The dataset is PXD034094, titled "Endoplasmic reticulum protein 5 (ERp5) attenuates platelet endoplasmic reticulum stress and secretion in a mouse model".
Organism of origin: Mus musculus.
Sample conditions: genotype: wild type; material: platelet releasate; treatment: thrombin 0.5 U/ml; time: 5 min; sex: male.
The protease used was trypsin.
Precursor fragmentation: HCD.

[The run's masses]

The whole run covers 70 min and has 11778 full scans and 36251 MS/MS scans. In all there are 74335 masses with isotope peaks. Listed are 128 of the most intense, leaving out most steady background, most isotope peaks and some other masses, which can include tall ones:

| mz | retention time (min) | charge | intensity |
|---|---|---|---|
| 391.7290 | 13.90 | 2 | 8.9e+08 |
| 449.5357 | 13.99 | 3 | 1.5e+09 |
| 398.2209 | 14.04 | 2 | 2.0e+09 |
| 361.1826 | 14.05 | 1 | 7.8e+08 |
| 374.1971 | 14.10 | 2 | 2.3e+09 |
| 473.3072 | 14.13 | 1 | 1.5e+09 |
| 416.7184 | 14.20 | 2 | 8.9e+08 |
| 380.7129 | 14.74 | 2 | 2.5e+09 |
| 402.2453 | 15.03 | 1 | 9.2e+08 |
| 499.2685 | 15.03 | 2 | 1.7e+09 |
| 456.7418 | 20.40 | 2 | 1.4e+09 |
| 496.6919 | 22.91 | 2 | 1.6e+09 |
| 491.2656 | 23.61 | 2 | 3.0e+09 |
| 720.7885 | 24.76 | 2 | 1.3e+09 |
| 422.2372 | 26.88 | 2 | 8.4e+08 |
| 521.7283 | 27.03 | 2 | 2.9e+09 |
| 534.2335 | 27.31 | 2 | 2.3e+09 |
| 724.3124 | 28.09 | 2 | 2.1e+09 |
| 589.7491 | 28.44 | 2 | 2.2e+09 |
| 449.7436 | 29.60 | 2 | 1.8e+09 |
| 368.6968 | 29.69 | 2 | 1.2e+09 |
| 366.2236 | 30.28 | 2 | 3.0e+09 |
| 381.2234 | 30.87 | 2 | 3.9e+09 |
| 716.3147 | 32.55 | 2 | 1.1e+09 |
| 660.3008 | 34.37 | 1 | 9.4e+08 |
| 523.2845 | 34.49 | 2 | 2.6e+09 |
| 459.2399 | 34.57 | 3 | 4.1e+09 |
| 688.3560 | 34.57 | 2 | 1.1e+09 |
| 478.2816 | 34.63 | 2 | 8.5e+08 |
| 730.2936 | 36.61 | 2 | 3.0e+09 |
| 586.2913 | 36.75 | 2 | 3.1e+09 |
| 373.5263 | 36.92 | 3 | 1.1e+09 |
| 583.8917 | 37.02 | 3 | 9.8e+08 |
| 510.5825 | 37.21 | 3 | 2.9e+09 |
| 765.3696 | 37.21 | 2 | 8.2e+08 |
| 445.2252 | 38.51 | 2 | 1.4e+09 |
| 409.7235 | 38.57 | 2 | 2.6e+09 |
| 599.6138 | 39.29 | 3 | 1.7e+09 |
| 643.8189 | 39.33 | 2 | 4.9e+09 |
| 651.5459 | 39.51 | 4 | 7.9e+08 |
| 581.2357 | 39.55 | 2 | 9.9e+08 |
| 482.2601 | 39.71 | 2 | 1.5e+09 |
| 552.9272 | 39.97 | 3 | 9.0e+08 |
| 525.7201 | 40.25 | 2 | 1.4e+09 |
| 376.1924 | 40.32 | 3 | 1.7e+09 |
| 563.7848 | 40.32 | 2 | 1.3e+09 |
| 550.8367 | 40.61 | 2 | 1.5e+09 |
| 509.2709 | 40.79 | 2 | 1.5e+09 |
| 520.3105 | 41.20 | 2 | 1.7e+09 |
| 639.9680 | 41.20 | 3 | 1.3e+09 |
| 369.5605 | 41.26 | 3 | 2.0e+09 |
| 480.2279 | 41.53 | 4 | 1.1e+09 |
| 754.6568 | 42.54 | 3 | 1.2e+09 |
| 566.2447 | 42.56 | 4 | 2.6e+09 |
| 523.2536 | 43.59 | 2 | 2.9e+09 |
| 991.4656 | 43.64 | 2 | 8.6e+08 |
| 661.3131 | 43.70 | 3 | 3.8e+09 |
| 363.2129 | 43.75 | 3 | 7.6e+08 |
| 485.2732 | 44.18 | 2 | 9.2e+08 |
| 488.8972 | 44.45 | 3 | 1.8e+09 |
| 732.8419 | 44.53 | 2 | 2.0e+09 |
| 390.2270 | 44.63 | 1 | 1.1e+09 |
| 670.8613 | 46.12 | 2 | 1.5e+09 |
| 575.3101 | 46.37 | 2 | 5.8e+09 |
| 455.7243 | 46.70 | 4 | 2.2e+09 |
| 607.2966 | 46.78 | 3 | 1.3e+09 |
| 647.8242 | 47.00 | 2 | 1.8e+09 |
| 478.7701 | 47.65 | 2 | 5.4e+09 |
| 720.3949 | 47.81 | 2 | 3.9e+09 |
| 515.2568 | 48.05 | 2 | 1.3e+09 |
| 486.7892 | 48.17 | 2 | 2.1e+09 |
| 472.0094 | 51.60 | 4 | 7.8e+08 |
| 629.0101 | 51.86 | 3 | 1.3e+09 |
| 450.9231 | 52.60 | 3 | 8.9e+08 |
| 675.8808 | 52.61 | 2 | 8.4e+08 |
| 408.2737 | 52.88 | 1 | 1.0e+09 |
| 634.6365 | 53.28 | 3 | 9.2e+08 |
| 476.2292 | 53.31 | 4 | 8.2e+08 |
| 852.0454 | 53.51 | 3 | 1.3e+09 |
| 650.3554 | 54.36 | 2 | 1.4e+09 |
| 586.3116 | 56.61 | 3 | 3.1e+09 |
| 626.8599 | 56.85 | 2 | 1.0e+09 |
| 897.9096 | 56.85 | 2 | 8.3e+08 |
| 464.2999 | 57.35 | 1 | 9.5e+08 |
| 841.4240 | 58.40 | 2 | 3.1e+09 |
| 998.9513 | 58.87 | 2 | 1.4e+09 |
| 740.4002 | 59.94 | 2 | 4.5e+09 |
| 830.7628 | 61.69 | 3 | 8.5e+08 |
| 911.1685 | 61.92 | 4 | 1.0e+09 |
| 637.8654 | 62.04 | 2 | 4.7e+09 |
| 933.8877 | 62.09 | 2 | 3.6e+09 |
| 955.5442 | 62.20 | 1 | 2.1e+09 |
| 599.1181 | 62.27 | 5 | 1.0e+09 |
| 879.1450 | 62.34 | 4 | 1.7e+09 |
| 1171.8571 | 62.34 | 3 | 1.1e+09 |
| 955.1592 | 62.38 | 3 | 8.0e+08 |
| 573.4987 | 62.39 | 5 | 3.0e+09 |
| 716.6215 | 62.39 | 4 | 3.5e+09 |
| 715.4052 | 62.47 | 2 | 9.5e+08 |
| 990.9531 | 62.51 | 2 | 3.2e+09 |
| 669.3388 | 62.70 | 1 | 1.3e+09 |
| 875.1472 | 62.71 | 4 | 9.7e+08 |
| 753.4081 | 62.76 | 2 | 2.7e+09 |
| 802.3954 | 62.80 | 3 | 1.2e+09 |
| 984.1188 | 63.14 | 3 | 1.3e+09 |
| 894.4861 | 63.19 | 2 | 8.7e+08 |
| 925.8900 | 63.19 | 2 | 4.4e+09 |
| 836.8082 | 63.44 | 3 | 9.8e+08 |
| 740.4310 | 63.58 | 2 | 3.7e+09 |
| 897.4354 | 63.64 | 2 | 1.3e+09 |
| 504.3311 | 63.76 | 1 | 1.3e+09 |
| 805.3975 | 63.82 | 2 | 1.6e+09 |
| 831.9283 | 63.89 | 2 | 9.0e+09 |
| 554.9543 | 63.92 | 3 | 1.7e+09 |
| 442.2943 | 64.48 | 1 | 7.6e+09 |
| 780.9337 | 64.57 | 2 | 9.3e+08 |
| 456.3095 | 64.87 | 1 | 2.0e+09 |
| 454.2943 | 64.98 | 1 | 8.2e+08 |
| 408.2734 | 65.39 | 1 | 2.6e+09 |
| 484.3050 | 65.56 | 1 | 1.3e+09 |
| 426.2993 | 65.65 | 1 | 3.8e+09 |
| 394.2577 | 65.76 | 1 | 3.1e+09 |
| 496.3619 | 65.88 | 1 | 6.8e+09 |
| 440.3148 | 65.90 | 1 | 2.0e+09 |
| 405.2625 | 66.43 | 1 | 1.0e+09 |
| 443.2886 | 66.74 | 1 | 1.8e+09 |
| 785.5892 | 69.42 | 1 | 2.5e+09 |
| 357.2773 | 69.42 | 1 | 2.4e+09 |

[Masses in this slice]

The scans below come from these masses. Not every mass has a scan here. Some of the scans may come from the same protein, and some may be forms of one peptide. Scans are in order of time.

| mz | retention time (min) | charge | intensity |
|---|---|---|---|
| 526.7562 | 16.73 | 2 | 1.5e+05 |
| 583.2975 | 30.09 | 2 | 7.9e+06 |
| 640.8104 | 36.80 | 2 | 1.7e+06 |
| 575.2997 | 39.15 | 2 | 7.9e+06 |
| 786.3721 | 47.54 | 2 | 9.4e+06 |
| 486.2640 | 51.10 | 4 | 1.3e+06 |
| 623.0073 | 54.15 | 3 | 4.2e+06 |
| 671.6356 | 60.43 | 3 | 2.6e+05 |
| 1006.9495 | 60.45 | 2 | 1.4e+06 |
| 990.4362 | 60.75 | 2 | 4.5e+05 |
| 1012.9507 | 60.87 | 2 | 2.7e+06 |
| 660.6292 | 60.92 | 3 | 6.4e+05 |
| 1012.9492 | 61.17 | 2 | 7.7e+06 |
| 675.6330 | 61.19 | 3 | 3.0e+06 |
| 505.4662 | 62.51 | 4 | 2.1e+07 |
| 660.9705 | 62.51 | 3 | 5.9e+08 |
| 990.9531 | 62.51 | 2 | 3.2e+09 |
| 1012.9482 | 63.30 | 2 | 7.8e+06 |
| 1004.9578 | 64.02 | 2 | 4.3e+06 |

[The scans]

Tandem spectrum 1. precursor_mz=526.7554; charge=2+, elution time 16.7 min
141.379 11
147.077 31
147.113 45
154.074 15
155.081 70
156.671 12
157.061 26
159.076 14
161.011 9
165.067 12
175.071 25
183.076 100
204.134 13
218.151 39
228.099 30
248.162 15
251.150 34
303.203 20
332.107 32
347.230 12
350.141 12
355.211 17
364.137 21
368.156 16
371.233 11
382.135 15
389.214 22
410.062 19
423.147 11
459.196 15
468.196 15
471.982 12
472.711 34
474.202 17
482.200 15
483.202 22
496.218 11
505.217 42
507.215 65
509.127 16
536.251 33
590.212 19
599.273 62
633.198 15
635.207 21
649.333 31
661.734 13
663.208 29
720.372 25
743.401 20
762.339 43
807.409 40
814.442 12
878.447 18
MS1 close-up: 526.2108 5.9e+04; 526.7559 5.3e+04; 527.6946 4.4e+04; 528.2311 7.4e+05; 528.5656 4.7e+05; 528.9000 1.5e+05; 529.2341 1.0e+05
Annotated peaks: a2+ = 147.077 | y1+ = 147.113 | b2-H2O+ = 157.061 | b2+ = 175.071 | y2+ = 218.151 | b3-H2O+ = 228.099 | y4+ = 389.214 | y5+ = 536.251 | y6+ = 649.333 | y7+ = 720.372 | y8-CH4SO+ = 743.401 | y8+ = 807.409 | y9-CH4SO+ = 814.442 | y9+ = 878.447
Likeliest peptide: SSASAIM(ox)GNAK
Chance of being right: 99%

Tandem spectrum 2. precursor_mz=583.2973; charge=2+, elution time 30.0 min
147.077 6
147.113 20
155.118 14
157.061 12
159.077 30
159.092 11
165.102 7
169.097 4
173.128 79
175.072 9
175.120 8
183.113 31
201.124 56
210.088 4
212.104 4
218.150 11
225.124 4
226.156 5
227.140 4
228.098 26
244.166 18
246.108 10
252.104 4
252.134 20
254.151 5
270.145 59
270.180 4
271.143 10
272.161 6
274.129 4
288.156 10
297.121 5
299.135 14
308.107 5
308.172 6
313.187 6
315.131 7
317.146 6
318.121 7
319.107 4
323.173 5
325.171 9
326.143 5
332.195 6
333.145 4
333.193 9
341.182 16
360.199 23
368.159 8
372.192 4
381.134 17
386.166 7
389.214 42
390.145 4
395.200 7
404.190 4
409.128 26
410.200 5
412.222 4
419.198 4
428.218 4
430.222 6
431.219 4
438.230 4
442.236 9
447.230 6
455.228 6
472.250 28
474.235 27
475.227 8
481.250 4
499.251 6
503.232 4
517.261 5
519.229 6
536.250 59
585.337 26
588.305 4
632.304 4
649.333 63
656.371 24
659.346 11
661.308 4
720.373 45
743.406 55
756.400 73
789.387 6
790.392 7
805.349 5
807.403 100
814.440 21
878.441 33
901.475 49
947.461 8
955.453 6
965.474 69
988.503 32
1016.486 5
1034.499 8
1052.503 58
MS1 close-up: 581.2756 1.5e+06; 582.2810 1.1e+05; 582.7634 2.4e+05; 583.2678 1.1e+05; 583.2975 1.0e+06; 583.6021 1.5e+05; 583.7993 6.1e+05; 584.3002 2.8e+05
Against scan 1, the neutral mass is about 113.08 Da heavier. The peaks in common include scan 1's y1+, y2+, y4+, y5+, y6+, y7+, y8+ and y9+. Shifted by that mass: scan 1's b2+ to 288.156 (b3+ here).
Annotated peaks: internal SS-CO = 147.077 | y1+ = 147.113 | internal SS-H2O = 157.061 | internal SA = 159.077 | a2+ = 173.128 | internal SS = 175.072 | b2-H2O+ = 183.113 | b2+ = 201.124 | y2+ = 218.150 | internal SSA-H2O = 228.098 | internal SSA = 246.108 | internal SAI-H2O = 254.151 | b3-H2O+ = 270.145 | internal SAI = 272.161 | b3+ = 288.156 | internal SASA = 317.146 | internal M(ox)GN = 319.107 | y6++ = 325.171 | y3+ = 332.195 | b4-H2O+ = 341.182 | y4-NH3+ = 372.192 | y4+ = 389.214 | internal M(ox)GNA = 390.145 | y8-H2O++ = 395.200 | internal SAIM(ox) = 419.198 | b5-H2O+ = 428.218 | y5-CH4SO+ = 472.250 | y10-H2O++ = 474.235 | b6-H2O+ = 499.251 | b6+ = 517.261 | y5-NH3+ = 519.229 | y5+ = 536.250 | y6-CH4SO+ = 585.337 | y6-NH3+ = 632.304 | y6+ = 649.333 | y7-CH4SO+ = 656.371 | y7+ = 720.373 | y8-CH4SO+ = 743.406 | y8-H2O+ = 789.387 | y8+ = 807.403 | y9-CH4SO+ = 814.440 | y9+ = 878.441 | y10-CH4SO+ = 901.475 | y10-H2O+ = 947.461 | y10+ = 965.474 | y11-CH4SO+ = 988.503 | y11-H2O+ = 1034.499 | y11+ = 1052.503
Likeliest peptide: LSSASAIM(ox)GNAK
Chance of being right: 99%

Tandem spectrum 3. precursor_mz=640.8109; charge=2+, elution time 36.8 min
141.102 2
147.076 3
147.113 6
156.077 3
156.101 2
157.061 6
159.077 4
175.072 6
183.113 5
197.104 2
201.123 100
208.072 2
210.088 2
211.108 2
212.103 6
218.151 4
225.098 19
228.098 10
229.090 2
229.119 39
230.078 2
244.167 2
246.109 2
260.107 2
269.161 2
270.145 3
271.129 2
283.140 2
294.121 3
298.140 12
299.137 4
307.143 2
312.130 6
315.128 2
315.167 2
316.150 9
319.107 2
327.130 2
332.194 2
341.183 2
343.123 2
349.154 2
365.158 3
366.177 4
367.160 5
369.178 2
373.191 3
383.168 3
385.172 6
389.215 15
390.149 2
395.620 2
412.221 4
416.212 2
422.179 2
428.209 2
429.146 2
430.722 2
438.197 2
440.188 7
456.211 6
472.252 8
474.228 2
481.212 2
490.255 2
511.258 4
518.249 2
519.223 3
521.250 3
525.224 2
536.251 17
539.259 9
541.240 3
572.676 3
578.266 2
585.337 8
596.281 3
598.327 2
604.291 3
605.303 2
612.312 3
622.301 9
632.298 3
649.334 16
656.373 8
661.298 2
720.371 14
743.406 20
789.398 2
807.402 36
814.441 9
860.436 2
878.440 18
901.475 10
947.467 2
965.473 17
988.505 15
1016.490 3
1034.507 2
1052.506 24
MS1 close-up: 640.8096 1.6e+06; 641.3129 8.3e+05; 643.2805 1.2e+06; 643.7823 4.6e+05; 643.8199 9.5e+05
Against scan 2, the neutral mass is about 115.03 Da heavier. The peaks in common include scan 2's y4+, y5+, y6+, y7+, y8+, y9+, y10+ and y11+. Moved by the same mass: scan 2's b2+ to 316.150 (b3+ here).
Annotated peaks: internal SS-CO = 147.076 | y1+ = 147.113 | internal SS-H2O = 157.061 | internal SA = 159.077 | internal SS = 175.072 | a2+ = 201.123 | b2-H2O+ = 211.108 | y2+ = 218.151 | internal SSA-H2O = 228.098 | b2+ = 229.119 | internal SSA = 246.109 | b3-H2O+ = 298.140 | y3-NH3+ = 315.167 | b3+ = 316.150 | internal M(ox)GN = 319.107 | y3+ = 332.194 | b4-H2O+ = 385.172 | y4+ = 389.215 | y9-H2O++ = 430.722 | b5-H2O+ = 456.211 | y5-CH4SO+ = 472.252 | y11-NH3++ = 518.249 | y5-NH3+ = 519.223 | y5+ = 536.251 | y6-CH4SO+ = 585.337 | y6+ = 649.334 | y7-CH4SO+ = 656.373 | y7+ = 720.371 | y8-CH4SO+ = 743.406 | y8-H2O+ = 789.398 | y8+ = 807.402 | y9-CH4SO+ = 814.441 | y9-H2O+ = 860.436 | y9+ = 878.440 | y10-CH4SO+ = 901.475 | y10-H2O+ = 947.467 | y10+ = 965.473 | y11-CH4SO+ = 988.505 | y11+ = 1052.506
Likeliest peptide: DLSSASAIM(ox)GNAK
Chance of being right: 99%

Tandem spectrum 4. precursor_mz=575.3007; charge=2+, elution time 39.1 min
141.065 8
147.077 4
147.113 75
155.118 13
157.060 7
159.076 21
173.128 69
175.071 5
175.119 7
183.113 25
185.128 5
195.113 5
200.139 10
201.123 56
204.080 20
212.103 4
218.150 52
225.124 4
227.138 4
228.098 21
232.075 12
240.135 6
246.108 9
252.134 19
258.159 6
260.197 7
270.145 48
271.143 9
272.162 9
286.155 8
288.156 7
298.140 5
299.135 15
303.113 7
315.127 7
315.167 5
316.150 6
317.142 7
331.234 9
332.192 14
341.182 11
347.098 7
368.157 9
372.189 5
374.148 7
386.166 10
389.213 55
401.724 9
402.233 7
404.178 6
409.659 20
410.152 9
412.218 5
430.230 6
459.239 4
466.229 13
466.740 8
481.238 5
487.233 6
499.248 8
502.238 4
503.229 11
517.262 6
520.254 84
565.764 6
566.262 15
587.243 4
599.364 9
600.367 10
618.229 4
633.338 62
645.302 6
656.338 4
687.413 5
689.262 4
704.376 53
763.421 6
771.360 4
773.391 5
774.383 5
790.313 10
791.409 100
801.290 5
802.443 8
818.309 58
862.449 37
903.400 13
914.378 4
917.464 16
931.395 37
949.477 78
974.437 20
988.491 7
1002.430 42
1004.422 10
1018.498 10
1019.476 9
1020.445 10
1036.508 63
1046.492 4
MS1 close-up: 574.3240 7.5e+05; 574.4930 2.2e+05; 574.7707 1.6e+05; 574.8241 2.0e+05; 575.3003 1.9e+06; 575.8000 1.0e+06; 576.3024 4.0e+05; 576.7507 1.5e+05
Compared with scan 2, this peptide measures about 15.99 Da lighter. Recurring here: scan 2's b2+, b3+, b6+, y1+, y2+, y3+ and y4+. Shifted by that mass: scan 2's y5+ to 520.254, y6+ to 633.338, y7+ to 704.376, y8+ to 791.409, y9+ to 862.449.
Annotated peaks: internal SA-H2O = 141.065 | internal SS-CO = 147.077 | y1+ = 147.113 | internal SS-H2O = 157.060 | internal SA = 159.076 | a2+ = 173.128 | internal SS = 175.071 | b2-H2O+ = 183.113 | internal AI = 185.128 | y2-H2O+ = 200.139 | b2+ = 201.123 | y2+ = 218.150 | internal SSA-H2O = 228.098 | internal SSA = 246.108 | b3-H2O+ = 270.145 | internal SAI = 272.162 | b3+ = 288.156 | internal MGN = 303.113 | y3-NH3+ = 315.167 | y3+ = 332.192 | b4-H2O+ = 341.182 | y4-NH3+ = 372.189 | internal MGNA = 374.148 | y4+ = 389.213 | b6-H2O+ = 499.248 | y5-NH3+ = 503.229 | b6+ = 517.262 | y5+ = 520.254 | y6+ = 633.338 | y7+ = 704.376 | y8-H2O+ = 773.391 | y8-NH3+ = 774.383 | y8+ = 791.409 | y9+ = 862.449 | y10+ = 949.477 | y11-H2O+ = 1018.498 | y11-NH3+ = 1019.476 | y11+ = 1036.508
Likeliest peptide: LSSASAIMGNAK
Chance of being right: 99%

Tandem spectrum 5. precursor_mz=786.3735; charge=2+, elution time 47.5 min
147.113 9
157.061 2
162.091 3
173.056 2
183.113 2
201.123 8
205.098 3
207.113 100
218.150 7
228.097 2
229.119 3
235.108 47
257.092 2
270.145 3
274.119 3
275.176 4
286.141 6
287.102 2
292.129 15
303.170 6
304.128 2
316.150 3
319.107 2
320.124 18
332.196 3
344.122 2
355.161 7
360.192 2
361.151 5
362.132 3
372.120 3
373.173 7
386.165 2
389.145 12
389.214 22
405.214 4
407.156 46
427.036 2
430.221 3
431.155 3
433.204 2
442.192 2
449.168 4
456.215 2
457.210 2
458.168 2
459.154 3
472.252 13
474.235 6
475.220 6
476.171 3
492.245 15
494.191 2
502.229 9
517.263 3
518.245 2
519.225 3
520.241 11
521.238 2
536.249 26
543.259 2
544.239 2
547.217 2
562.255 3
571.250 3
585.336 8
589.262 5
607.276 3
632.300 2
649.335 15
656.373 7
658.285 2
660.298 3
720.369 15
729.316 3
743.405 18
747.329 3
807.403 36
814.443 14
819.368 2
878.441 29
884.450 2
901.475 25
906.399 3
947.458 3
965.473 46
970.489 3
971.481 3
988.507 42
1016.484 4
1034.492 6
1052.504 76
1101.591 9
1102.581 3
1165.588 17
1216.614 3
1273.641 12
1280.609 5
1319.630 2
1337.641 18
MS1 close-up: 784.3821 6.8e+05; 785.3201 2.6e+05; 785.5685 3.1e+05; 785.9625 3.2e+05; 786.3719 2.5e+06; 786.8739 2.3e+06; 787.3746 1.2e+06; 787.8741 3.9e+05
Relative to scan 3, the neutral mass is about 291.13 Da heavier. Shared peaks include scan 3's y4+, y5+, y6+, y7+, y8+, y9+, y10+ and y11+. Moved by the same mass: that scan's b2+ to 520.241 (b5+ here), b3+ to 607.276 (b6+ here).
Annotated peaks: y1+ = 147.113 | internal GD = 173.056 | y2-NH3+ = 201.123 | internal FG = 205.098 | a2+ = 207.113 | y2+ = 218.150 | internal DL = 229.119 | b2+ = 235.108 | b3-H2O+ = 274.119 | internal GDL = 286.141 | b3+ = 292.129 | internal DLS = 316.150 | internal M(ox)GN = 319.107 | internal FGD = 320.124 | y3+ = 332.196 | internal GDLS = 373.173 | b4-H2O+ = 389.145 | y4+ = 389.214 | b4+ = 407.156 | y5-CH4SO+ = 472.252 | y10-H2O++ = 474.235 | a5+ = 492.245 | b5-H2O+ = 502.229 | y11-NH3++ = 518.245 | y5-NH3+ = 519.225 | b5+ = 520.241 | y5+ = 536.249 | y6-CH4SO+ = 585.336 | b6-H2O+ = 589.262 | b6+ = 607.276 | y6+ = 649.335 | y7-CH4SO+ = 656.373 | y7+ = 720.369 | y8-CH4SO+ = 743.405 | b8-H2O+ = 747.329 | y8+ = 807.403 | y9-CH4SO+ = 814.443 | y9+ = 878.441 | y10-CH4SO+ = 901.475 | y10-H2O+ = 947.458 | y10+ = 965.473 | y11-CH4SO+ = 988.507 | y11-H2O+ = 1034.492 | y11+ = 1052.504 | y12-CH4SO+ = 1101.591 | y12+ = 1165.588 | y13-CH4SO+ = 1216.614 | y14-CH4SO+ = 1273.641 | y13+ = 1280.609 | y14-H2O+ = 1319.630 | y14+ = 1337.641
Likeliest peptide: SFGDLSSASAIM(ox)GNAK
Chance of being right: 99%

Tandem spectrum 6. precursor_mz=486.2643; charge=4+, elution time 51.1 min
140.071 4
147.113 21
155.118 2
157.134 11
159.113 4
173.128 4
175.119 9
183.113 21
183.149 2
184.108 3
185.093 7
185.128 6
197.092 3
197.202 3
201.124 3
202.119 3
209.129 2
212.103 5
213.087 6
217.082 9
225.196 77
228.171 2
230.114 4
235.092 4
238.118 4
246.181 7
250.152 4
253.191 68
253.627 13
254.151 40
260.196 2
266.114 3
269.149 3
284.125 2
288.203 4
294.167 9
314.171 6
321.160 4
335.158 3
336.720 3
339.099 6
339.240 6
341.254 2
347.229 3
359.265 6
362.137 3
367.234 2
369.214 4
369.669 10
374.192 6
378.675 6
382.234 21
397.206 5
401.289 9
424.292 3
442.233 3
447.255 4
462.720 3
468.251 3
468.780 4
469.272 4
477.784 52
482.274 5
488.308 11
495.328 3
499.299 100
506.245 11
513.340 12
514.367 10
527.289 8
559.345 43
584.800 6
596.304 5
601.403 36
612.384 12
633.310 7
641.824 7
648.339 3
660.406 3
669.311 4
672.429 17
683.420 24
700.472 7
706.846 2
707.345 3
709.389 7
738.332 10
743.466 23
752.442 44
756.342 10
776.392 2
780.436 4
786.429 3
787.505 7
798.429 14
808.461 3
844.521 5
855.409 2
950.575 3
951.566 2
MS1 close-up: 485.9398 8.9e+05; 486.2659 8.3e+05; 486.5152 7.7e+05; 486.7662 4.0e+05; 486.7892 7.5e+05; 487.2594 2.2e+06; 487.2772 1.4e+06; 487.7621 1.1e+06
Annotated peaks: y1+ = 147.113 | b2+ = 228.171 | y2+ = 260.196 | b3+ = 341.254 | y3+ = 347.229 | b4-H2O+ = 424.292 | y7++ = 442.233 | b5-H2O+ = 495.328 | b5+ = 513.340 | y9++ = 527.289 | y10++ = 584.800 | y11-NH3++ = 633.310 | y11++ = 641.824 | b6+ = 660.406 | y12-NH3++ = 706.846 | y12-NH3++ iso1 = 707.345
Likeliest peptide: KVITAFNDGLNH(cam)LDSLK
Chance of being right: 35%

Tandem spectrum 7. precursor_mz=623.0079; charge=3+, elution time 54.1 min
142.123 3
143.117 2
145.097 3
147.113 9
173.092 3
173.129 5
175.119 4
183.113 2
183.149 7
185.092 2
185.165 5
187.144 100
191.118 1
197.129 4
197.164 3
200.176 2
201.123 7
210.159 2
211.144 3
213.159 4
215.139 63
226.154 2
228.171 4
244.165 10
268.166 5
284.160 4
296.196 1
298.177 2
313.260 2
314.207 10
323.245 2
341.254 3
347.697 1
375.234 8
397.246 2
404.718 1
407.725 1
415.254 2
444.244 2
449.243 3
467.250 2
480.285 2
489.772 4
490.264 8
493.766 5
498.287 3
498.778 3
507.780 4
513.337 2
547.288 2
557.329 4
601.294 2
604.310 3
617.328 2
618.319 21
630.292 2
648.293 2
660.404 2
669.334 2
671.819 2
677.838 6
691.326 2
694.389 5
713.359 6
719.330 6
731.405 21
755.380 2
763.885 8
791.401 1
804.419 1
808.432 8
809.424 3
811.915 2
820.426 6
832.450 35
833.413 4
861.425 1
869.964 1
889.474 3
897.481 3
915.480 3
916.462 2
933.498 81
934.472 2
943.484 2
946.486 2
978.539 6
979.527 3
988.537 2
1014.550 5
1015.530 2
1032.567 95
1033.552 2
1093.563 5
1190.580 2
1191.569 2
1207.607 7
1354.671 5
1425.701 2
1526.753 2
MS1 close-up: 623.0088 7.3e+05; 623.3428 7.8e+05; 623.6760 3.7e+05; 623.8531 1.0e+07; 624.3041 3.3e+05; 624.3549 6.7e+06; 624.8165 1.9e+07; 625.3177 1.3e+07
Annotated peaks: y1+ = 147.113 | a2+ = 200.176 | b2-H2O+ = 210.159 | b2-NH3+ = 211.144 | b2+ = 228.171 | a3+ = 313.260 | b3-H2O+ = 323.245 | b3+ = 341.254 | y6++ = 347.697 | y7++ = 404.718 | y4+ = 444.244 | y9++ = 489.772 | b5+ = 513.337 | y10++ = 547.288 | y5+ = 557.329 | y11++ = 604.310 | parent-NH3+++ = 617.328 | b6+ = 660.404 | y12-NH3++ = 669.334 | y12++ = 677.838 | y6+ = 694.389 | y13++ = 713.359 | y14-NH3++ = 755.380 | y14++ = 763.885 | y7-NH3+ = 791.401 | b15++ = 804.419 | y7+ = 808.432 | y15-NH3++ = 811.915 | y15++ = 820.426 | y16++ = 869.964 | b8+ = 889.474 | b9+ = 946.486 | y9+ = 978.539 | y10+ = 1093.563 | y11-NH3+ = 1190.580 | y11+ = 1207.607 | y12+ = 1354.671 | y13+ = 1425.701 | y14+ = 1526.753
Likeliest peptide: KVITAFNDGLNHLD(-h2o)SLK
Chance of being right: 50%
Other possibilities: KVITAFNDGLNHLDS(-h2o)LK (confidence 40%)
The peaks do not settle the modification site.

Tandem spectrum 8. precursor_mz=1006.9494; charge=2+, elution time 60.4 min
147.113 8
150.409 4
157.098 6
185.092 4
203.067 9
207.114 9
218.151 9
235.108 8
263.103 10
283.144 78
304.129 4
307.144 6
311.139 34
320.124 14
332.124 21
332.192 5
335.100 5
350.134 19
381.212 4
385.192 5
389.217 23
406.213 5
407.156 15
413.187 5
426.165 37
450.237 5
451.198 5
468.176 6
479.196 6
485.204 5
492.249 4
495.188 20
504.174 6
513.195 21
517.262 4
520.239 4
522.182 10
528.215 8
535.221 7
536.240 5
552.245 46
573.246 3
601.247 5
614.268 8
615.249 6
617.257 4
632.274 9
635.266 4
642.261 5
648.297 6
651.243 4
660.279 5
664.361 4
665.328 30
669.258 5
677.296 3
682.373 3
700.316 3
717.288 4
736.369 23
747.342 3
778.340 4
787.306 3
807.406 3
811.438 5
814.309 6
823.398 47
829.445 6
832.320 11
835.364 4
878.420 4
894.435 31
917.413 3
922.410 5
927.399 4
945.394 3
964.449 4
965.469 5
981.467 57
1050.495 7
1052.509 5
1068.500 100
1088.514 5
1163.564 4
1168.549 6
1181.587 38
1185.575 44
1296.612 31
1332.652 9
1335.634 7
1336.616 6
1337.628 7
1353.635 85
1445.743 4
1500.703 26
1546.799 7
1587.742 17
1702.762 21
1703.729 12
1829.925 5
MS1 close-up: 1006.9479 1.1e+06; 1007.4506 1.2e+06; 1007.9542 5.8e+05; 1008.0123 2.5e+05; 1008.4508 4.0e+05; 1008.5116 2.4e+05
Against scan 4, this peptide measures about 863.30 Da heavier. The peaks in common include that scan's y1+, y2+, y3+ and y4+.
Annotated peaks: y1+ = 147.113 | internal DS = 203.067 | internal SF-CO = 207.114 | y2+ = 218.151 | internal SF = 235.108 | internal FD = 263.103 | a2+ = 283.144 | b2+ = 311.139 | internal FGD = 320.124 | internal FDS-H2O = 332.124 | y3+ = 332.192 | internal M(diox)GN = 335.100 | internal FDS = 350.134 | y4+ = 389.217 | internal DSFG = 407.156 | b3+ = 426.165 | a4+ = 485.204 | b4-H2O+ = 495.188 | b4+ = 513.195 | y5-NH3+ = 535.221 | y5+ = 552.245 | b5-H2O+ = 642.261 | y6-NH3+ = 648.297 | y6+ = 665.328 | b6+ = 717.288 | y7+ = 736.369 | b7-H2O+ = 814.309 | y8+ = 823.398 | b7+ = 832.320 | y9+ = 894.435 | b8-H2O+ = 927.399 | b8+ = 945.394 | y10-NH3+ = 964.449 | y10+ = 981.467 | y11-H2O+ = 1050.495 | y11+ = 1068.500 | y12-H2O+ = 1163.564 | y12+ = 1181.587 | y13+ = 1296.612 | y14-H2O+ = 1335.634 | y14-NH3+ = 1336.616 | y14-NH3+ iso1 = 1337.628 | y14+ = 1353.635 | y15+ = 1500.703 | y16+ = 1587.742 | y17+ = 1702.762
Likeliest peptide: YFDSFGDLSSASAIM(diox)GNAK
Chance of being right: 90%

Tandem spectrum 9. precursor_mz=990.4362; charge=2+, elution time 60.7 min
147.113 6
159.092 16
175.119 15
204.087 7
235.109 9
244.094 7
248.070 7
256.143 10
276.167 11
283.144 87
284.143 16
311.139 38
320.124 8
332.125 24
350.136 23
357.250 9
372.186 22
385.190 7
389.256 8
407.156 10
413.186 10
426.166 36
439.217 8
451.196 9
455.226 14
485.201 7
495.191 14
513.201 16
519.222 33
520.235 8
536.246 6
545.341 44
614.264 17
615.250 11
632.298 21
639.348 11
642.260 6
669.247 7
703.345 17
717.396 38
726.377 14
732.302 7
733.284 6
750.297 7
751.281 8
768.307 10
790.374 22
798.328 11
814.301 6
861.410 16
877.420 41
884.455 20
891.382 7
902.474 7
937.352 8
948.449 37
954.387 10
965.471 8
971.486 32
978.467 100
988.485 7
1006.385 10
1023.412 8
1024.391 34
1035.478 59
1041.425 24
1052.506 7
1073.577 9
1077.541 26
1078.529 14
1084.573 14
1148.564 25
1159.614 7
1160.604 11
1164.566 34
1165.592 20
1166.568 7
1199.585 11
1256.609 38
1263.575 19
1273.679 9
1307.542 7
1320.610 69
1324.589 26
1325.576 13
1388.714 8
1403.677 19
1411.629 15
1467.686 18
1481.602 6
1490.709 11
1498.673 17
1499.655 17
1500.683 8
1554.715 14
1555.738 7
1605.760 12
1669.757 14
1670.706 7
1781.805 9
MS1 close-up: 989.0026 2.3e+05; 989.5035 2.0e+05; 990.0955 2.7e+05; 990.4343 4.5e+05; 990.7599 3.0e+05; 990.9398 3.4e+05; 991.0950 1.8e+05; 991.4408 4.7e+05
Annotated peaks: none made
Likeliest peptide: unidentified

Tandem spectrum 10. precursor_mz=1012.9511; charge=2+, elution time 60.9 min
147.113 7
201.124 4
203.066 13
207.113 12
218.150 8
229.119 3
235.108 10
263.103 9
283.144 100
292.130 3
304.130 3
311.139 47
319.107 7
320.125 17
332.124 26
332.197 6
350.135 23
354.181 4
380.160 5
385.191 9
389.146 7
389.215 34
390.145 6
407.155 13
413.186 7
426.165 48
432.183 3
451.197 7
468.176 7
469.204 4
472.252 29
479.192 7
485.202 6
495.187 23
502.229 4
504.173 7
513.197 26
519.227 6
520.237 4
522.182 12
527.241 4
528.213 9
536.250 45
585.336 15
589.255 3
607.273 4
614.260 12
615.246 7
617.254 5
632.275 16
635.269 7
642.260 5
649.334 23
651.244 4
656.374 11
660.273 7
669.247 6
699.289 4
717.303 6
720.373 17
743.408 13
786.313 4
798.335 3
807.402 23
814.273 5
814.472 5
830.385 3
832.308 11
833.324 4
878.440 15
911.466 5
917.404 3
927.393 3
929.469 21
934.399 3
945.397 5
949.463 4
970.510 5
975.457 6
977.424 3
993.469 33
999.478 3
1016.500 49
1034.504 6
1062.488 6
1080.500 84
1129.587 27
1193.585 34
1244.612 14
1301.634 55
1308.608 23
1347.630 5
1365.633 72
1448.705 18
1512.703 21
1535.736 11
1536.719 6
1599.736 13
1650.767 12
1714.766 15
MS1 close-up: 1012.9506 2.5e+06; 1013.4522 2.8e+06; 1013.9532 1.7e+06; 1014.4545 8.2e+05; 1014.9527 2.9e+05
Relative to scan 5, the neutral mass is about 453.16 Da heavier. Recurring here: that scan's y2+, y3+, y4+, y5+, y6+, y7+, y8+ and y9+.
Annotated peaks: y1+ = 147.113 | y2-NH3+ = 201.124 | internal DS = 203.066 | internal SF-CO = 207.113 | y2+ = 218.150 | internal DL = 229.119 | internal SF = 235.108 | internal FD = 263.103 | a2+ = 283.144 | internal SFG = 292.130 | b2+ = 311.139 | internal M(ox)GN = 319.107 | internal FGD = 320.125 | internal FDS-H2O = 332.124 | y3+ = 332.197 | internal FDS = 350.135 | y4+ = 389.215 | internal M(ox)GNA = 390.145 | internal DSFG = 407.155 | b3+ = 426.165 | y5-CH4SO+ = 472.252 | a4+ = 485.202 | b4-H2O+ = 495.187 | b4+ = 513.197 | y5-NH3+ = 519.227 | y5+ = 536.250 | y6-CH4SO+ = 585.336 | a5+ = 632.275 | b5-H2O+ = 642.260 | y6+ = 649.334 | y7-CH4SO+ = 656.374 | b5+ = 660.273 | y7+ = 720.373 | y8-CH4SO+ = 743.408 | y8+ = 807.402 | b7+ = 832.308 | y9+ = 878.440 | a8+ = 917.404 | b8-H2O+ = 927.393 | y10-CH4SO+ = 929.469 | b8+ = 945.397 | y10-H2O+ = 975.457 | y10+ = 993.469 | y11-CH4SO+ = 1016.500 | y11-H2O+ = 1062.488 | y11+ = 1080.500 | y12-CH4SO+ = 1129.587 | y12+ = 1193.585 | y13-CH4SO+ = 1244.612 | y14-CH4SO+ = 1301.634 | y13+ = 1308.608 | y14-H2O+ = 1347.630 | y14+ = 1365.633 | y15-CH4SO+ = 1448.705 | y15+ = 1512.703 | y16-CH4SO+ = 1535.736 | y16+ = 1599.736 | y17-CH4SO+ = 1650.767 | y17+ = 1714.766
Likeliest peptide: YFDSFGDLSS(fo)ASAIM(ox)GNAK
Chance of being right: 90%

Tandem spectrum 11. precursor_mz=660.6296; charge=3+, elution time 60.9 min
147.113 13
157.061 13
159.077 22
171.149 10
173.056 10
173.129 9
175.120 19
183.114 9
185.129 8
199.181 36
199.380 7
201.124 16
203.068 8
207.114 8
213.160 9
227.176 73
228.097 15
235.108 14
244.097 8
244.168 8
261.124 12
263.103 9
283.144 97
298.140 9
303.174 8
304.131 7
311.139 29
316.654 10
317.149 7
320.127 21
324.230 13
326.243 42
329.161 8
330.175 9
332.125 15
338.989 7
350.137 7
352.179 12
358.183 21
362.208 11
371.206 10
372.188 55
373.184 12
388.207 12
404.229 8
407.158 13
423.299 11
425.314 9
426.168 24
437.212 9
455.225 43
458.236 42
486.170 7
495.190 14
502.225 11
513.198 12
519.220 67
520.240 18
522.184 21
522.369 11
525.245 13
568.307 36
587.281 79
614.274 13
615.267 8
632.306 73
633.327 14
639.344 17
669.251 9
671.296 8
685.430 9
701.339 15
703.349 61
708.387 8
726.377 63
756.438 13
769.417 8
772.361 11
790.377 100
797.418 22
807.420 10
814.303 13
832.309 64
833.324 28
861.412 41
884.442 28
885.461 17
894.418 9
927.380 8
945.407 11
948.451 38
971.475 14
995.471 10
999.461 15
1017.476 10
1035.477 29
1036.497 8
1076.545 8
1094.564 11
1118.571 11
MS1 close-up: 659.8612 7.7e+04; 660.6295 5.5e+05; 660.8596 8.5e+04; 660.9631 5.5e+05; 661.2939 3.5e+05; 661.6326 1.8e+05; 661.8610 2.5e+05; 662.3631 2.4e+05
Compared with scan 10, this peptide measures about 45.02 Da lighter. The peaks in common include scan 10's b2+, b3+, b4+, b7+, b8+ and y1+. Moved by the same mass: scan 10's y10+ to 948.451, y11+ to 1035.477.
Annotated peaks: y1+ = 147.113 | internal SA = 159.077 | internal GD = 173.056 | internal AI = 185.129 | y2-NH3+ = 201.124 | internal DS = 203.068 | internal SF-CO = 207.114 | internal SF = 235.108 | internal IM(ox) = 261.124 | internal FD = 263.103 | a2+ = 283.144 | y3-NH3+ = 298.140 | b2+ = 311.139 | y6++ = 316.654 | internal FGD = 320.127 | internal FDS-H2O = 332.125 | internal FDS = 350.137 | y7++ = 352.179 | y4+ = 372.188 | internal DSFG = 407.158 | b3+ = 426.168 | y5-CH4SO+ = 455.225 | b4-H2O+ = 495.190 | b4+ = 513.198 | y5+ = 519.220 | y6-CH4SO+ = 568.307 | y6+ = 632.306 | y7-CH4SO+ = 639.344 | y7+ = 703.349 | y8-CH4SO+ = 726.377 | y8-H2O+ = 772.361 | y8+ = 790.377 | y9-CH4SO+ = 797.418 | b7-H2O+ = 814.303 | b7+ = 832.309 | y9+ = 861.412 | y10-CH4SO+ = 884.442 | b8-H2O+ = 927.380 | b8+ = 945.407 | y10+ = 948.451 | y11-CH4SO+ = 971.475 | y11-H2O+ = 1017.476 | y11+ = 1035.477
Likeliest peptide: YFDSFGDLSSASAIM(ox)GN(-nh3)AK
Chance of being right: 55%

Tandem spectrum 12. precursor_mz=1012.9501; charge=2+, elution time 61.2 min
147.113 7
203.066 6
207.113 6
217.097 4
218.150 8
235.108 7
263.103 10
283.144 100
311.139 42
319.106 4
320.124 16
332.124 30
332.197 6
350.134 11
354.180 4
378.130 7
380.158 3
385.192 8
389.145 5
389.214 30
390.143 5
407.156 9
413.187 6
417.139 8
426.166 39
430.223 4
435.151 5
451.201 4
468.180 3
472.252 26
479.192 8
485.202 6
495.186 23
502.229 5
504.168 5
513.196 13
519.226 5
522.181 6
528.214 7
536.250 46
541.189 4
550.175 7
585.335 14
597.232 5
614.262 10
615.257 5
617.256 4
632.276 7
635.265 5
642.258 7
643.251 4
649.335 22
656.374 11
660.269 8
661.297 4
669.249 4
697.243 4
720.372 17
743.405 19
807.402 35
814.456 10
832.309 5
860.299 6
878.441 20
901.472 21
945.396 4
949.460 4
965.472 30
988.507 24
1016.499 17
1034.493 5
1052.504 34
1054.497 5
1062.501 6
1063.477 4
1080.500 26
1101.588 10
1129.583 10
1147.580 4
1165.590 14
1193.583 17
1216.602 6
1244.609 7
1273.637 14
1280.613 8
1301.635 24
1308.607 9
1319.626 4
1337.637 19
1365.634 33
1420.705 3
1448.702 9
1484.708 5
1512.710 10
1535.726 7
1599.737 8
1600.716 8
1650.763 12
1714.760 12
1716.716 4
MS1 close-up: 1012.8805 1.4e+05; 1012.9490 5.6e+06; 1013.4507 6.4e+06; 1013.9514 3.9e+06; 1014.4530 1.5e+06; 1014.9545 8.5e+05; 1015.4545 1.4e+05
Same precursor as scan 10 and at about the same time. A modification may sit on another residue here, which would move the fragments between the two sites. The peaks in common include scan 10's y9+, y11+, y12+, y13+, y14+, y15+, y16+ and y17+.
Annotated peaks: y1+ = 147.113 | internal DS = 203.066 | internal SF-CO = 207.113 | internal SF-H2O = 217.097 | y2+ = 218.150 | internal SF = 235.108 | internal FD = 263.103 | a2+ = 283.144 | b2+ = 311.139 | internal M(ox)GN = 319.106 | internal FGD = 320.124 | internal FDS-H2O = 332.124 | y3+ = 332.197 | internal FDS = 350.134 | y4+ = 389.214 | internal M(ox)GNA = 390.143 | internal DSFG = 407.156 | b3+ = 426.166 | y5-CH4SO+ = 472.252 | a4+ = 485.202 | b4-H2O+ = 495.186 | b4+ = 513.196 | y5-NH3+ = 519.226 | y5+ = 536.250 | y6-CH4SO+ = 585.335 | a5+ = 632.276 | b5-H2O+ = 642.258 | y6+ = 649.335 | y7-CH4SO+ = 656.374 | b5+ = 660.269 | y7+ = 720.372 | y8-CH4SO+ = 743.405 | y8+ = 807.402 | b7+ = 832.309 | y9+ = 878.441 | y10-CH4SO+ = 901.472 | b8+ = 945.396 | y10+ = 965.472 | y11-CH4SO+ = 1016.499 | y11-NH3+ = 1063.477 | y11+ = 1080.500 | y12-CH4SO+ = 1129.583 | y12+ = 1193.583 | y13-CH4SO+ = 1244.609 | y14-CH4SO+ = 1301.635 | y13+ = 1308.607 | y14+ = 1365.634 | y15-CH4SO+ = 1448.702 | y15+ = 1512.710 | y16-CH4SO+ = 1535.726 | y16+ = 1599.737 | y17-CH4SO+ = 1650.763 | y17+ = 1714.760
Likeliest peptide: YFDSFGDLS(fo)SASAIM(ox)GNAK
Chance of being right: 85%

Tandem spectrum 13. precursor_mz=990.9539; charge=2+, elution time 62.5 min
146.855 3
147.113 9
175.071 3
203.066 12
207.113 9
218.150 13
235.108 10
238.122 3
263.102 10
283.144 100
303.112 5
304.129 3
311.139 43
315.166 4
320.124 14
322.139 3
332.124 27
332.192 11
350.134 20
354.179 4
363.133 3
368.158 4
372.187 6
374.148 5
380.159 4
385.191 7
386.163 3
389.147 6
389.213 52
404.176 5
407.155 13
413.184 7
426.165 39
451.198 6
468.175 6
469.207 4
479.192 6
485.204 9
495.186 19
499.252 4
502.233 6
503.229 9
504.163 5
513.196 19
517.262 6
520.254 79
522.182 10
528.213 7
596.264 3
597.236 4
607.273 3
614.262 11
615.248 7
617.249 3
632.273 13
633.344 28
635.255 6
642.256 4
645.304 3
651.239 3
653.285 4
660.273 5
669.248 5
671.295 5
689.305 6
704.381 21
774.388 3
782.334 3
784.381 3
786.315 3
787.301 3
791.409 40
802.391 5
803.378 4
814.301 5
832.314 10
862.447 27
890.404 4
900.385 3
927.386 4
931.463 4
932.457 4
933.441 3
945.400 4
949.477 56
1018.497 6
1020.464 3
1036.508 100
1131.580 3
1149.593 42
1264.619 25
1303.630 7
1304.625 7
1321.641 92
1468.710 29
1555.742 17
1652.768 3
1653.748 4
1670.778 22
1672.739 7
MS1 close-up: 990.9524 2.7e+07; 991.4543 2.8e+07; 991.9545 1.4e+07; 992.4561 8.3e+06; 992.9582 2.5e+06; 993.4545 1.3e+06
Against scan 8, the neutral mass is about 31.99 Da lighter. The peaks in common include that scan's b3+, b4+, b7+, b8+, y1+, y2+, y3+ and y4+. Shifted by that mass: scan 8's y5+ to 520.254, y6+ to 633.344, y7+ to 704.381, y8+ to 791.409, y9+ to 862.447.
Annotated peaks: y1+ = 147.113 | internal SS = 175.071 | internal DS = 203.066 | internal SF-CO = 207.113 | y2+ = 218.150 | internal SF = 235.108 | internal FD = 263.102 | a2+ = 283.144 | internal MGN = 303.112 | b2+ = 311.139 | y3-NH3+ = 315.166 | internal FGD = 320.124 | internal FDS-H2O = 332.124 | y3+ = 332.192 | internal FDS = 350.134 | y4-NH3+ = 372.187 | internal MGNA = 374.148 | y4+ = 389.213 | internal DSFG = 407.155 | b3+ = 426.165 | a4+ = 485.204 | b4-H2O+ = 495.186 | y5-NH3+ = 503.229 | b4+ = 513.196 | y5+ = 520.254 | a5+ = 632.273 | y6+ = 633.344 | b5-H2O+ = 642.256 | b5+ = 660.273 | y7+ = 704.381 | y8-NH3+ = 774.388 | y8+ = 791.409 | b7-H2O+ = 814.301 | b7+ = 832.314 | y9+ = 862.447 | b8-H2O+ = 927.386 | y10-H2O+ = 931.463 | y10-NH3+ = 932.457 | b8+ = 945.400 | y10+ = 949.477 | y11-H2O+ = 1018.497 | y11+ = 1036.508 | y12-H2O+ = 1131.580 | y12+ = 1149.593 | y13+ = 1264.619 | y14-H2O+ = 1303.630 | y14-NH3+ = 1304.625 | y14+ = 1321.641 | y15+ = 1468.710 | y16+ = 1555.742 | y17-H2O+ = 1652.768 | y17-NH3+ = 1653.748 | y17+ = 1670.778
Likeliest peptide: YFDSFGDLSSASAIMGNAK
Chance of being right: 99%

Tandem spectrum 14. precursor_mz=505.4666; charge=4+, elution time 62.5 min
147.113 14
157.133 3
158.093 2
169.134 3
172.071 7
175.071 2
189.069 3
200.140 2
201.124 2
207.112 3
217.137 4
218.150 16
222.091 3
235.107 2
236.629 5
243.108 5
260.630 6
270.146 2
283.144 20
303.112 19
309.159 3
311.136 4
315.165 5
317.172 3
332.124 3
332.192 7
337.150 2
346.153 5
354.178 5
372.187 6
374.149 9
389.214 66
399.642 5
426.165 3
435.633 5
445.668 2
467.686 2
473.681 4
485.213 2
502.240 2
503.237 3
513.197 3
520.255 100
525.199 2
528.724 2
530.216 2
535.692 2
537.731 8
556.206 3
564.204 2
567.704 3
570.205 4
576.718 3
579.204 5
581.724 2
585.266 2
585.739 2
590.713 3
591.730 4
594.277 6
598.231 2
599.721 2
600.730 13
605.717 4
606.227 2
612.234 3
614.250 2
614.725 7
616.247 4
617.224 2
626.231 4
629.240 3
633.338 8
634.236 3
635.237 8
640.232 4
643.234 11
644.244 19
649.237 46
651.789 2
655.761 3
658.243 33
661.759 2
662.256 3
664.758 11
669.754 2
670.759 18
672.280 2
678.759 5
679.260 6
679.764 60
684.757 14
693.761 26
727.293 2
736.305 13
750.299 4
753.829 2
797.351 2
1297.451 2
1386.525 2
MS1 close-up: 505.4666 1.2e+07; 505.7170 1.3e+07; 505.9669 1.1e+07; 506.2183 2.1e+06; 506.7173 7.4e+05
Annotated peaks: none made
Likeliest peptide: no confident match

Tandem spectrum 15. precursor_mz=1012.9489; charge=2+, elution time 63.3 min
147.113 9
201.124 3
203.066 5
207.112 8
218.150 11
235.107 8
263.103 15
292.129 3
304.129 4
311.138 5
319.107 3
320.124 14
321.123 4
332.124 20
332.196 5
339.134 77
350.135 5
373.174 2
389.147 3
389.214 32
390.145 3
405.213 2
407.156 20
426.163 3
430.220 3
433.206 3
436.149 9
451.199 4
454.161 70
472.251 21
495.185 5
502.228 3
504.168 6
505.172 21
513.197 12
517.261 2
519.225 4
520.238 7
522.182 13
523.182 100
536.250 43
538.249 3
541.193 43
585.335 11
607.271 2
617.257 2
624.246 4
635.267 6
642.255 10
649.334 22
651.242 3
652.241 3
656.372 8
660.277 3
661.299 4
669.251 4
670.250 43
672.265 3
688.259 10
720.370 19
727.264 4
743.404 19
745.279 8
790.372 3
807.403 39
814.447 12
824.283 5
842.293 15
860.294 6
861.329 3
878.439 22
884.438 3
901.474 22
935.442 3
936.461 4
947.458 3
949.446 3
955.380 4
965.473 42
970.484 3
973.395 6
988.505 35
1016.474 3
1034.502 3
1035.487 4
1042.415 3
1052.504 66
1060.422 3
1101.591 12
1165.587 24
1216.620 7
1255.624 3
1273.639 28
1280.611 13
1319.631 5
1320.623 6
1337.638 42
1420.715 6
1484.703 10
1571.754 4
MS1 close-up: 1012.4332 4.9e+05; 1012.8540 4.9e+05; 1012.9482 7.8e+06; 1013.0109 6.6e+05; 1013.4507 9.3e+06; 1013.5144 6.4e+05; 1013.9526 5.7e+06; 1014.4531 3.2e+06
Same precursor as scan 12, but 2 min later. A modification may sit on another residue here, which would move the fragments between the two sites. The peaks in common include that scan's y3+, y4+, y5+, y6+, y7+, y8+, y9+ and y10+.
Annotated peaks: y1+ = 147.113 | y2-NH3+ = 201.124 | internal DS = 203.066 | internal SF-CO = 207.112 | y2+ = 218.150 | internal SF = 235.107 | internal FD = 263.103 | internal SFG = 292.129 | a2+ = 311.138 | internal M(ox)GN = 319.107 | internal FGD = 320.124 | b2-H2O+ = 321.123 | internal FDS-H2O = 332.124 | y3+ = 332.196 | b2+ = 339.134 | internal FDS = 350.135 | internal GDLS = 373.174 | y4+ = 389.214 | internal M(ox)GNA = 390.145 | internal DSFG = 407.156 | a3+ = 426.163 | internal FGDL = 433.206 | b3-H2O+ = 436.149 | b3+ = 454.161 | y5-CH4SO+ = 472.251 | a4+ = 513.197 | y5-NH3+ = 519.225 | b4-H2O+ = 523.182 | y5+ = 536.250 | b4+ = 541.193 | y6-CH4SO+ = 585.335 | y6+ = 649.334 | y7-CH4SO+ = 656.372 | b5-H2O+ = 670.250 | b5+ = 688.259 | y7+ = 720.370 | y8-CH4SO+ = 743.404 | b6+ = 745.279 | y8-NH3+ = 790.372 | y8+ = 807.403 | y9-CH4SO+ = 814.447 | b7-H2O+ = 842.293 | y9+ = 878.439 | y10-CH4SO+ = 901.474 | y10-H2O+ = 947.458 | b8-H2O+ = 955.380 | y10+ = 965.473 | b8+ = 973.395 | y11-CH4SO+ = 988.505 | y11-H2O+ = 1034.502 | b9-H2O+ = 1042.415 | y11+ = 1052.504 | b9+ = 1060.422 | y12-CH4SO+ = 1101.591 | y12+ = 1165.587 | y13-CH4SO+ = 1216.620 | y14-CH4SO+ = 1273.639 | y13+ = 1280.611 | y14-H2O+ = 1319.631 | y14-H2O+ iso1 = 1320.623 | y14+ = 1337.638 | y15-CH4SO+ = 1420.715 | y15+ = 1484.703
Likeliest peptide: (fo)-YFDSFGDLSSASAIM(ox)GNAK
Chance of being right: 85%

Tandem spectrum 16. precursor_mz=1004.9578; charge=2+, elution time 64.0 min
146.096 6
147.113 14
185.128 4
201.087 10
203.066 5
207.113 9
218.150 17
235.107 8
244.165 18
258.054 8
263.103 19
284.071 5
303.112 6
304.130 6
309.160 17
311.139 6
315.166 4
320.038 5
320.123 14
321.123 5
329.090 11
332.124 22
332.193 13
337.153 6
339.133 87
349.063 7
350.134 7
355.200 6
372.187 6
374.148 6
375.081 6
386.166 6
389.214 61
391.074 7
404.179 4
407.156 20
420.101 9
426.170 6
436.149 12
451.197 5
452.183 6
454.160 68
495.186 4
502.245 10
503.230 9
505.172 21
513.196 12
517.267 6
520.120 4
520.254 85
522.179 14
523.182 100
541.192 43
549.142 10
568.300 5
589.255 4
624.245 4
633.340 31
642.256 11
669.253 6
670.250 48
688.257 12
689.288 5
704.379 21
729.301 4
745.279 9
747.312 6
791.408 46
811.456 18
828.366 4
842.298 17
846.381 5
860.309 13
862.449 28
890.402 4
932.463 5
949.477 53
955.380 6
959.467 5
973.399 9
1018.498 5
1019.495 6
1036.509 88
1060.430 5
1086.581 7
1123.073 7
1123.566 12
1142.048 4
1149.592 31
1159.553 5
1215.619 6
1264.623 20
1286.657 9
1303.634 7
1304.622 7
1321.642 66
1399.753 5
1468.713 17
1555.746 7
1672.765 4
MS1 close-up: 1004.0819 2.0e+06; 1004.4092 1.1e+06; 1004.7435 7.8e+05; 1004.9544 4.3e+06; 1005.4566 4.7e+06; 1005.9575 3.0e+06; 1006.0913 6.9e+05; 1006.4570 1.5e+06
Compared with scan 15, the neutral mass is about 15.98 Da lighter. The peaks in common include that scan's b5+, b6+, b8+, b9+, y1+, y2+, y3+ and y4+. Moved by the same mass: scan 15's y6+ to 633.340, y7+ to 704.379, y8+ to 791.408, y9+ to 862.449, y10+ to 949.477.
Annotated peaks: y1+ = 147.113 | internal AI = 185.128 | internal DS = 203.066 | internal SF-CO = 207.113 | y2+ = 218.150 | internal SF = 235.107 | internal FD = 263.103 | internal MGN = 303.112 | a2+ = 311.139 | y3-NH3+ = 315.166 | internal FGD = 320.123 | b2-H2O+ = 321.123 | internal FDS-H2O = 332.124 | y3+ = 332.193 | b2+ = 339.133 | internal FDS = 350.134 | y4-NH3+ = 372.187 | internal MGNA = 374.148 | y4+ = 389.214 | internal DSFG = 407.156 | a3+ = 426.170 | b3-H2O+ = 436.149 | b3+ = 454.160 | y5-NH3+ = 503.230 | a4+ = 513.196 | y5+ = 520.254 | b4-H2O+ = 523.182 | b4+ = 541.192 | y6+ = 633.340 | b5-H2O+ = 670.250 | b5+ = 688.257 | y7+ = 704.379 | b6+ = 745.279 | y8+ = 791.408 | b7-H2O+ = 842.298 | b7+ = 860.309 | y9+ = 862.449 | y10+ = 949.477 | b8-H2O+ = 955.380 | b8+ = 973.399 | y11-H2O+ = 1018.498 | y11-H2O+ iso1 = 1019.495 | y11+ = 1036.509 | b9+ = 1060.430 | y12+ = 1149.592 | y13+ = 1264.623 | y14-H2O+ = 1303.634 | y14-NH3+ = 1304.622 | y14+ = 1321.642 | y15+ = 1468.713 | y16+ = 1555.746
Likeliest peptide: (fo)-YFDSFGDLSSASAIMGNAK
Chance of being right: 85%

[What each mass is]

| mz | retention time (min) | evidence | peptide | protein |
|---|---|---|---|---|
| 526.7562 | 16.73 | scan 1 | SSASAIM(ox)GNAK | Hbb-b1 (or a close relative) |
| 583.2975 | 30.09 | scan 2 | LSSASAIM(ox)GNAK | Hbb-b1 (or a close relative) |
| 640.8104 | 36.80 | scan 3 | DLSSASAIM(ox)GNAK | Hbb-b1 (or a close relative) |
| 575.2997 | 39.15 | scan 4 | LSSASAIMGNAK | Hbb-b1 (or a close relative) |
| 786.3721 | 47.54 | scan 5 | SFGDLSSASAIM(ox)GNAK | Hbb-b1 (or a close relative) |
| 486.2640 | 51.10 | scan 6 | KVITAFNDGLNH(cam)LDSLK (only a guess) | Hbb-b1 (or a close relative), if the peptide is right |
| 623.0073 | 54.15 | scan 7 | KVITAFNDGLNHLD(-h2o)SLK (site uncertain) | Hbb-b1 (or a close relative) |
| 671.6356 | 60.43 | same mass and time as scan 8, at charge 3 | YFDSFGDLSSASAIM(diox)GNAK | Hbb-b1 (or a close relative) |
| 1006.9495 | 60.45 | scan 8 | YFDSFGDLSSASAIM(diox)GNAK | Hbb-b1 (or a close relative) |
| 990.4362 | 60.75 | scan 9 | unknown | - |
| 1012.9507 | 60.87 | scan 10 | YFDSFGDLSS(fo)ASAIM(ox)GNAK | Hbb-b1 (or a close relative) |
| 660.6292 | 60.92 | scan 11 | YFDSFGDLSSASAIM(ox)GN(-nh3)AK (uncertain) | Hbb-b1 (or a close relative), if the peptide is right |
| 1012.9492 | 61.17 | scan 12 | YFDSFGDLS(fo)SASAIM(ox)GNAK | Hbb-b1 (or a close relative) |
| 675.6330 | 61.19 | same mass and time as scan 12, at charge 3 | YFDSFGDLS(fo)SASAIM(ox)GNAK | Hbb-b1 (or a close relative) |
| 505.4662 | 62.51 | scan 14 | unknown | - |
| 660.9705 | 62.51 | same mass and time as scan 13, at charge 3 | YFDSFGDLSSASAIMGNAK | Hbb-b1 (or a close relative) |
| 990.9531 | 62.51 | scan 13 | YFDSFGDLSSASAIMGNAK | Hbb-b1 (or a close relative) |
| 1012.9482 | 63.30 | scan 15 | (fo)-YFDSFGDLSSASAIM(ox)GNAK | Hbb-b1 (or a close relative) |
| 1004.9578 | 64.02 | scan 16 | (fo)-YFDSFGDLSSASAIMGNAK | Hbb-b1 (or a close relative) |

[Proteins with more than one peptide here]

- Scans 1, 2, 3, 4, 5, 7, 8, 10, 12, 13, 15 and 16: 6 peptides of Hemoglobin subunit beta-1 (Hbb-b1, P02088). These scans cover residues 42-60 and 67-83 of its 147 residues. Scans 6 and 11 may belong here too.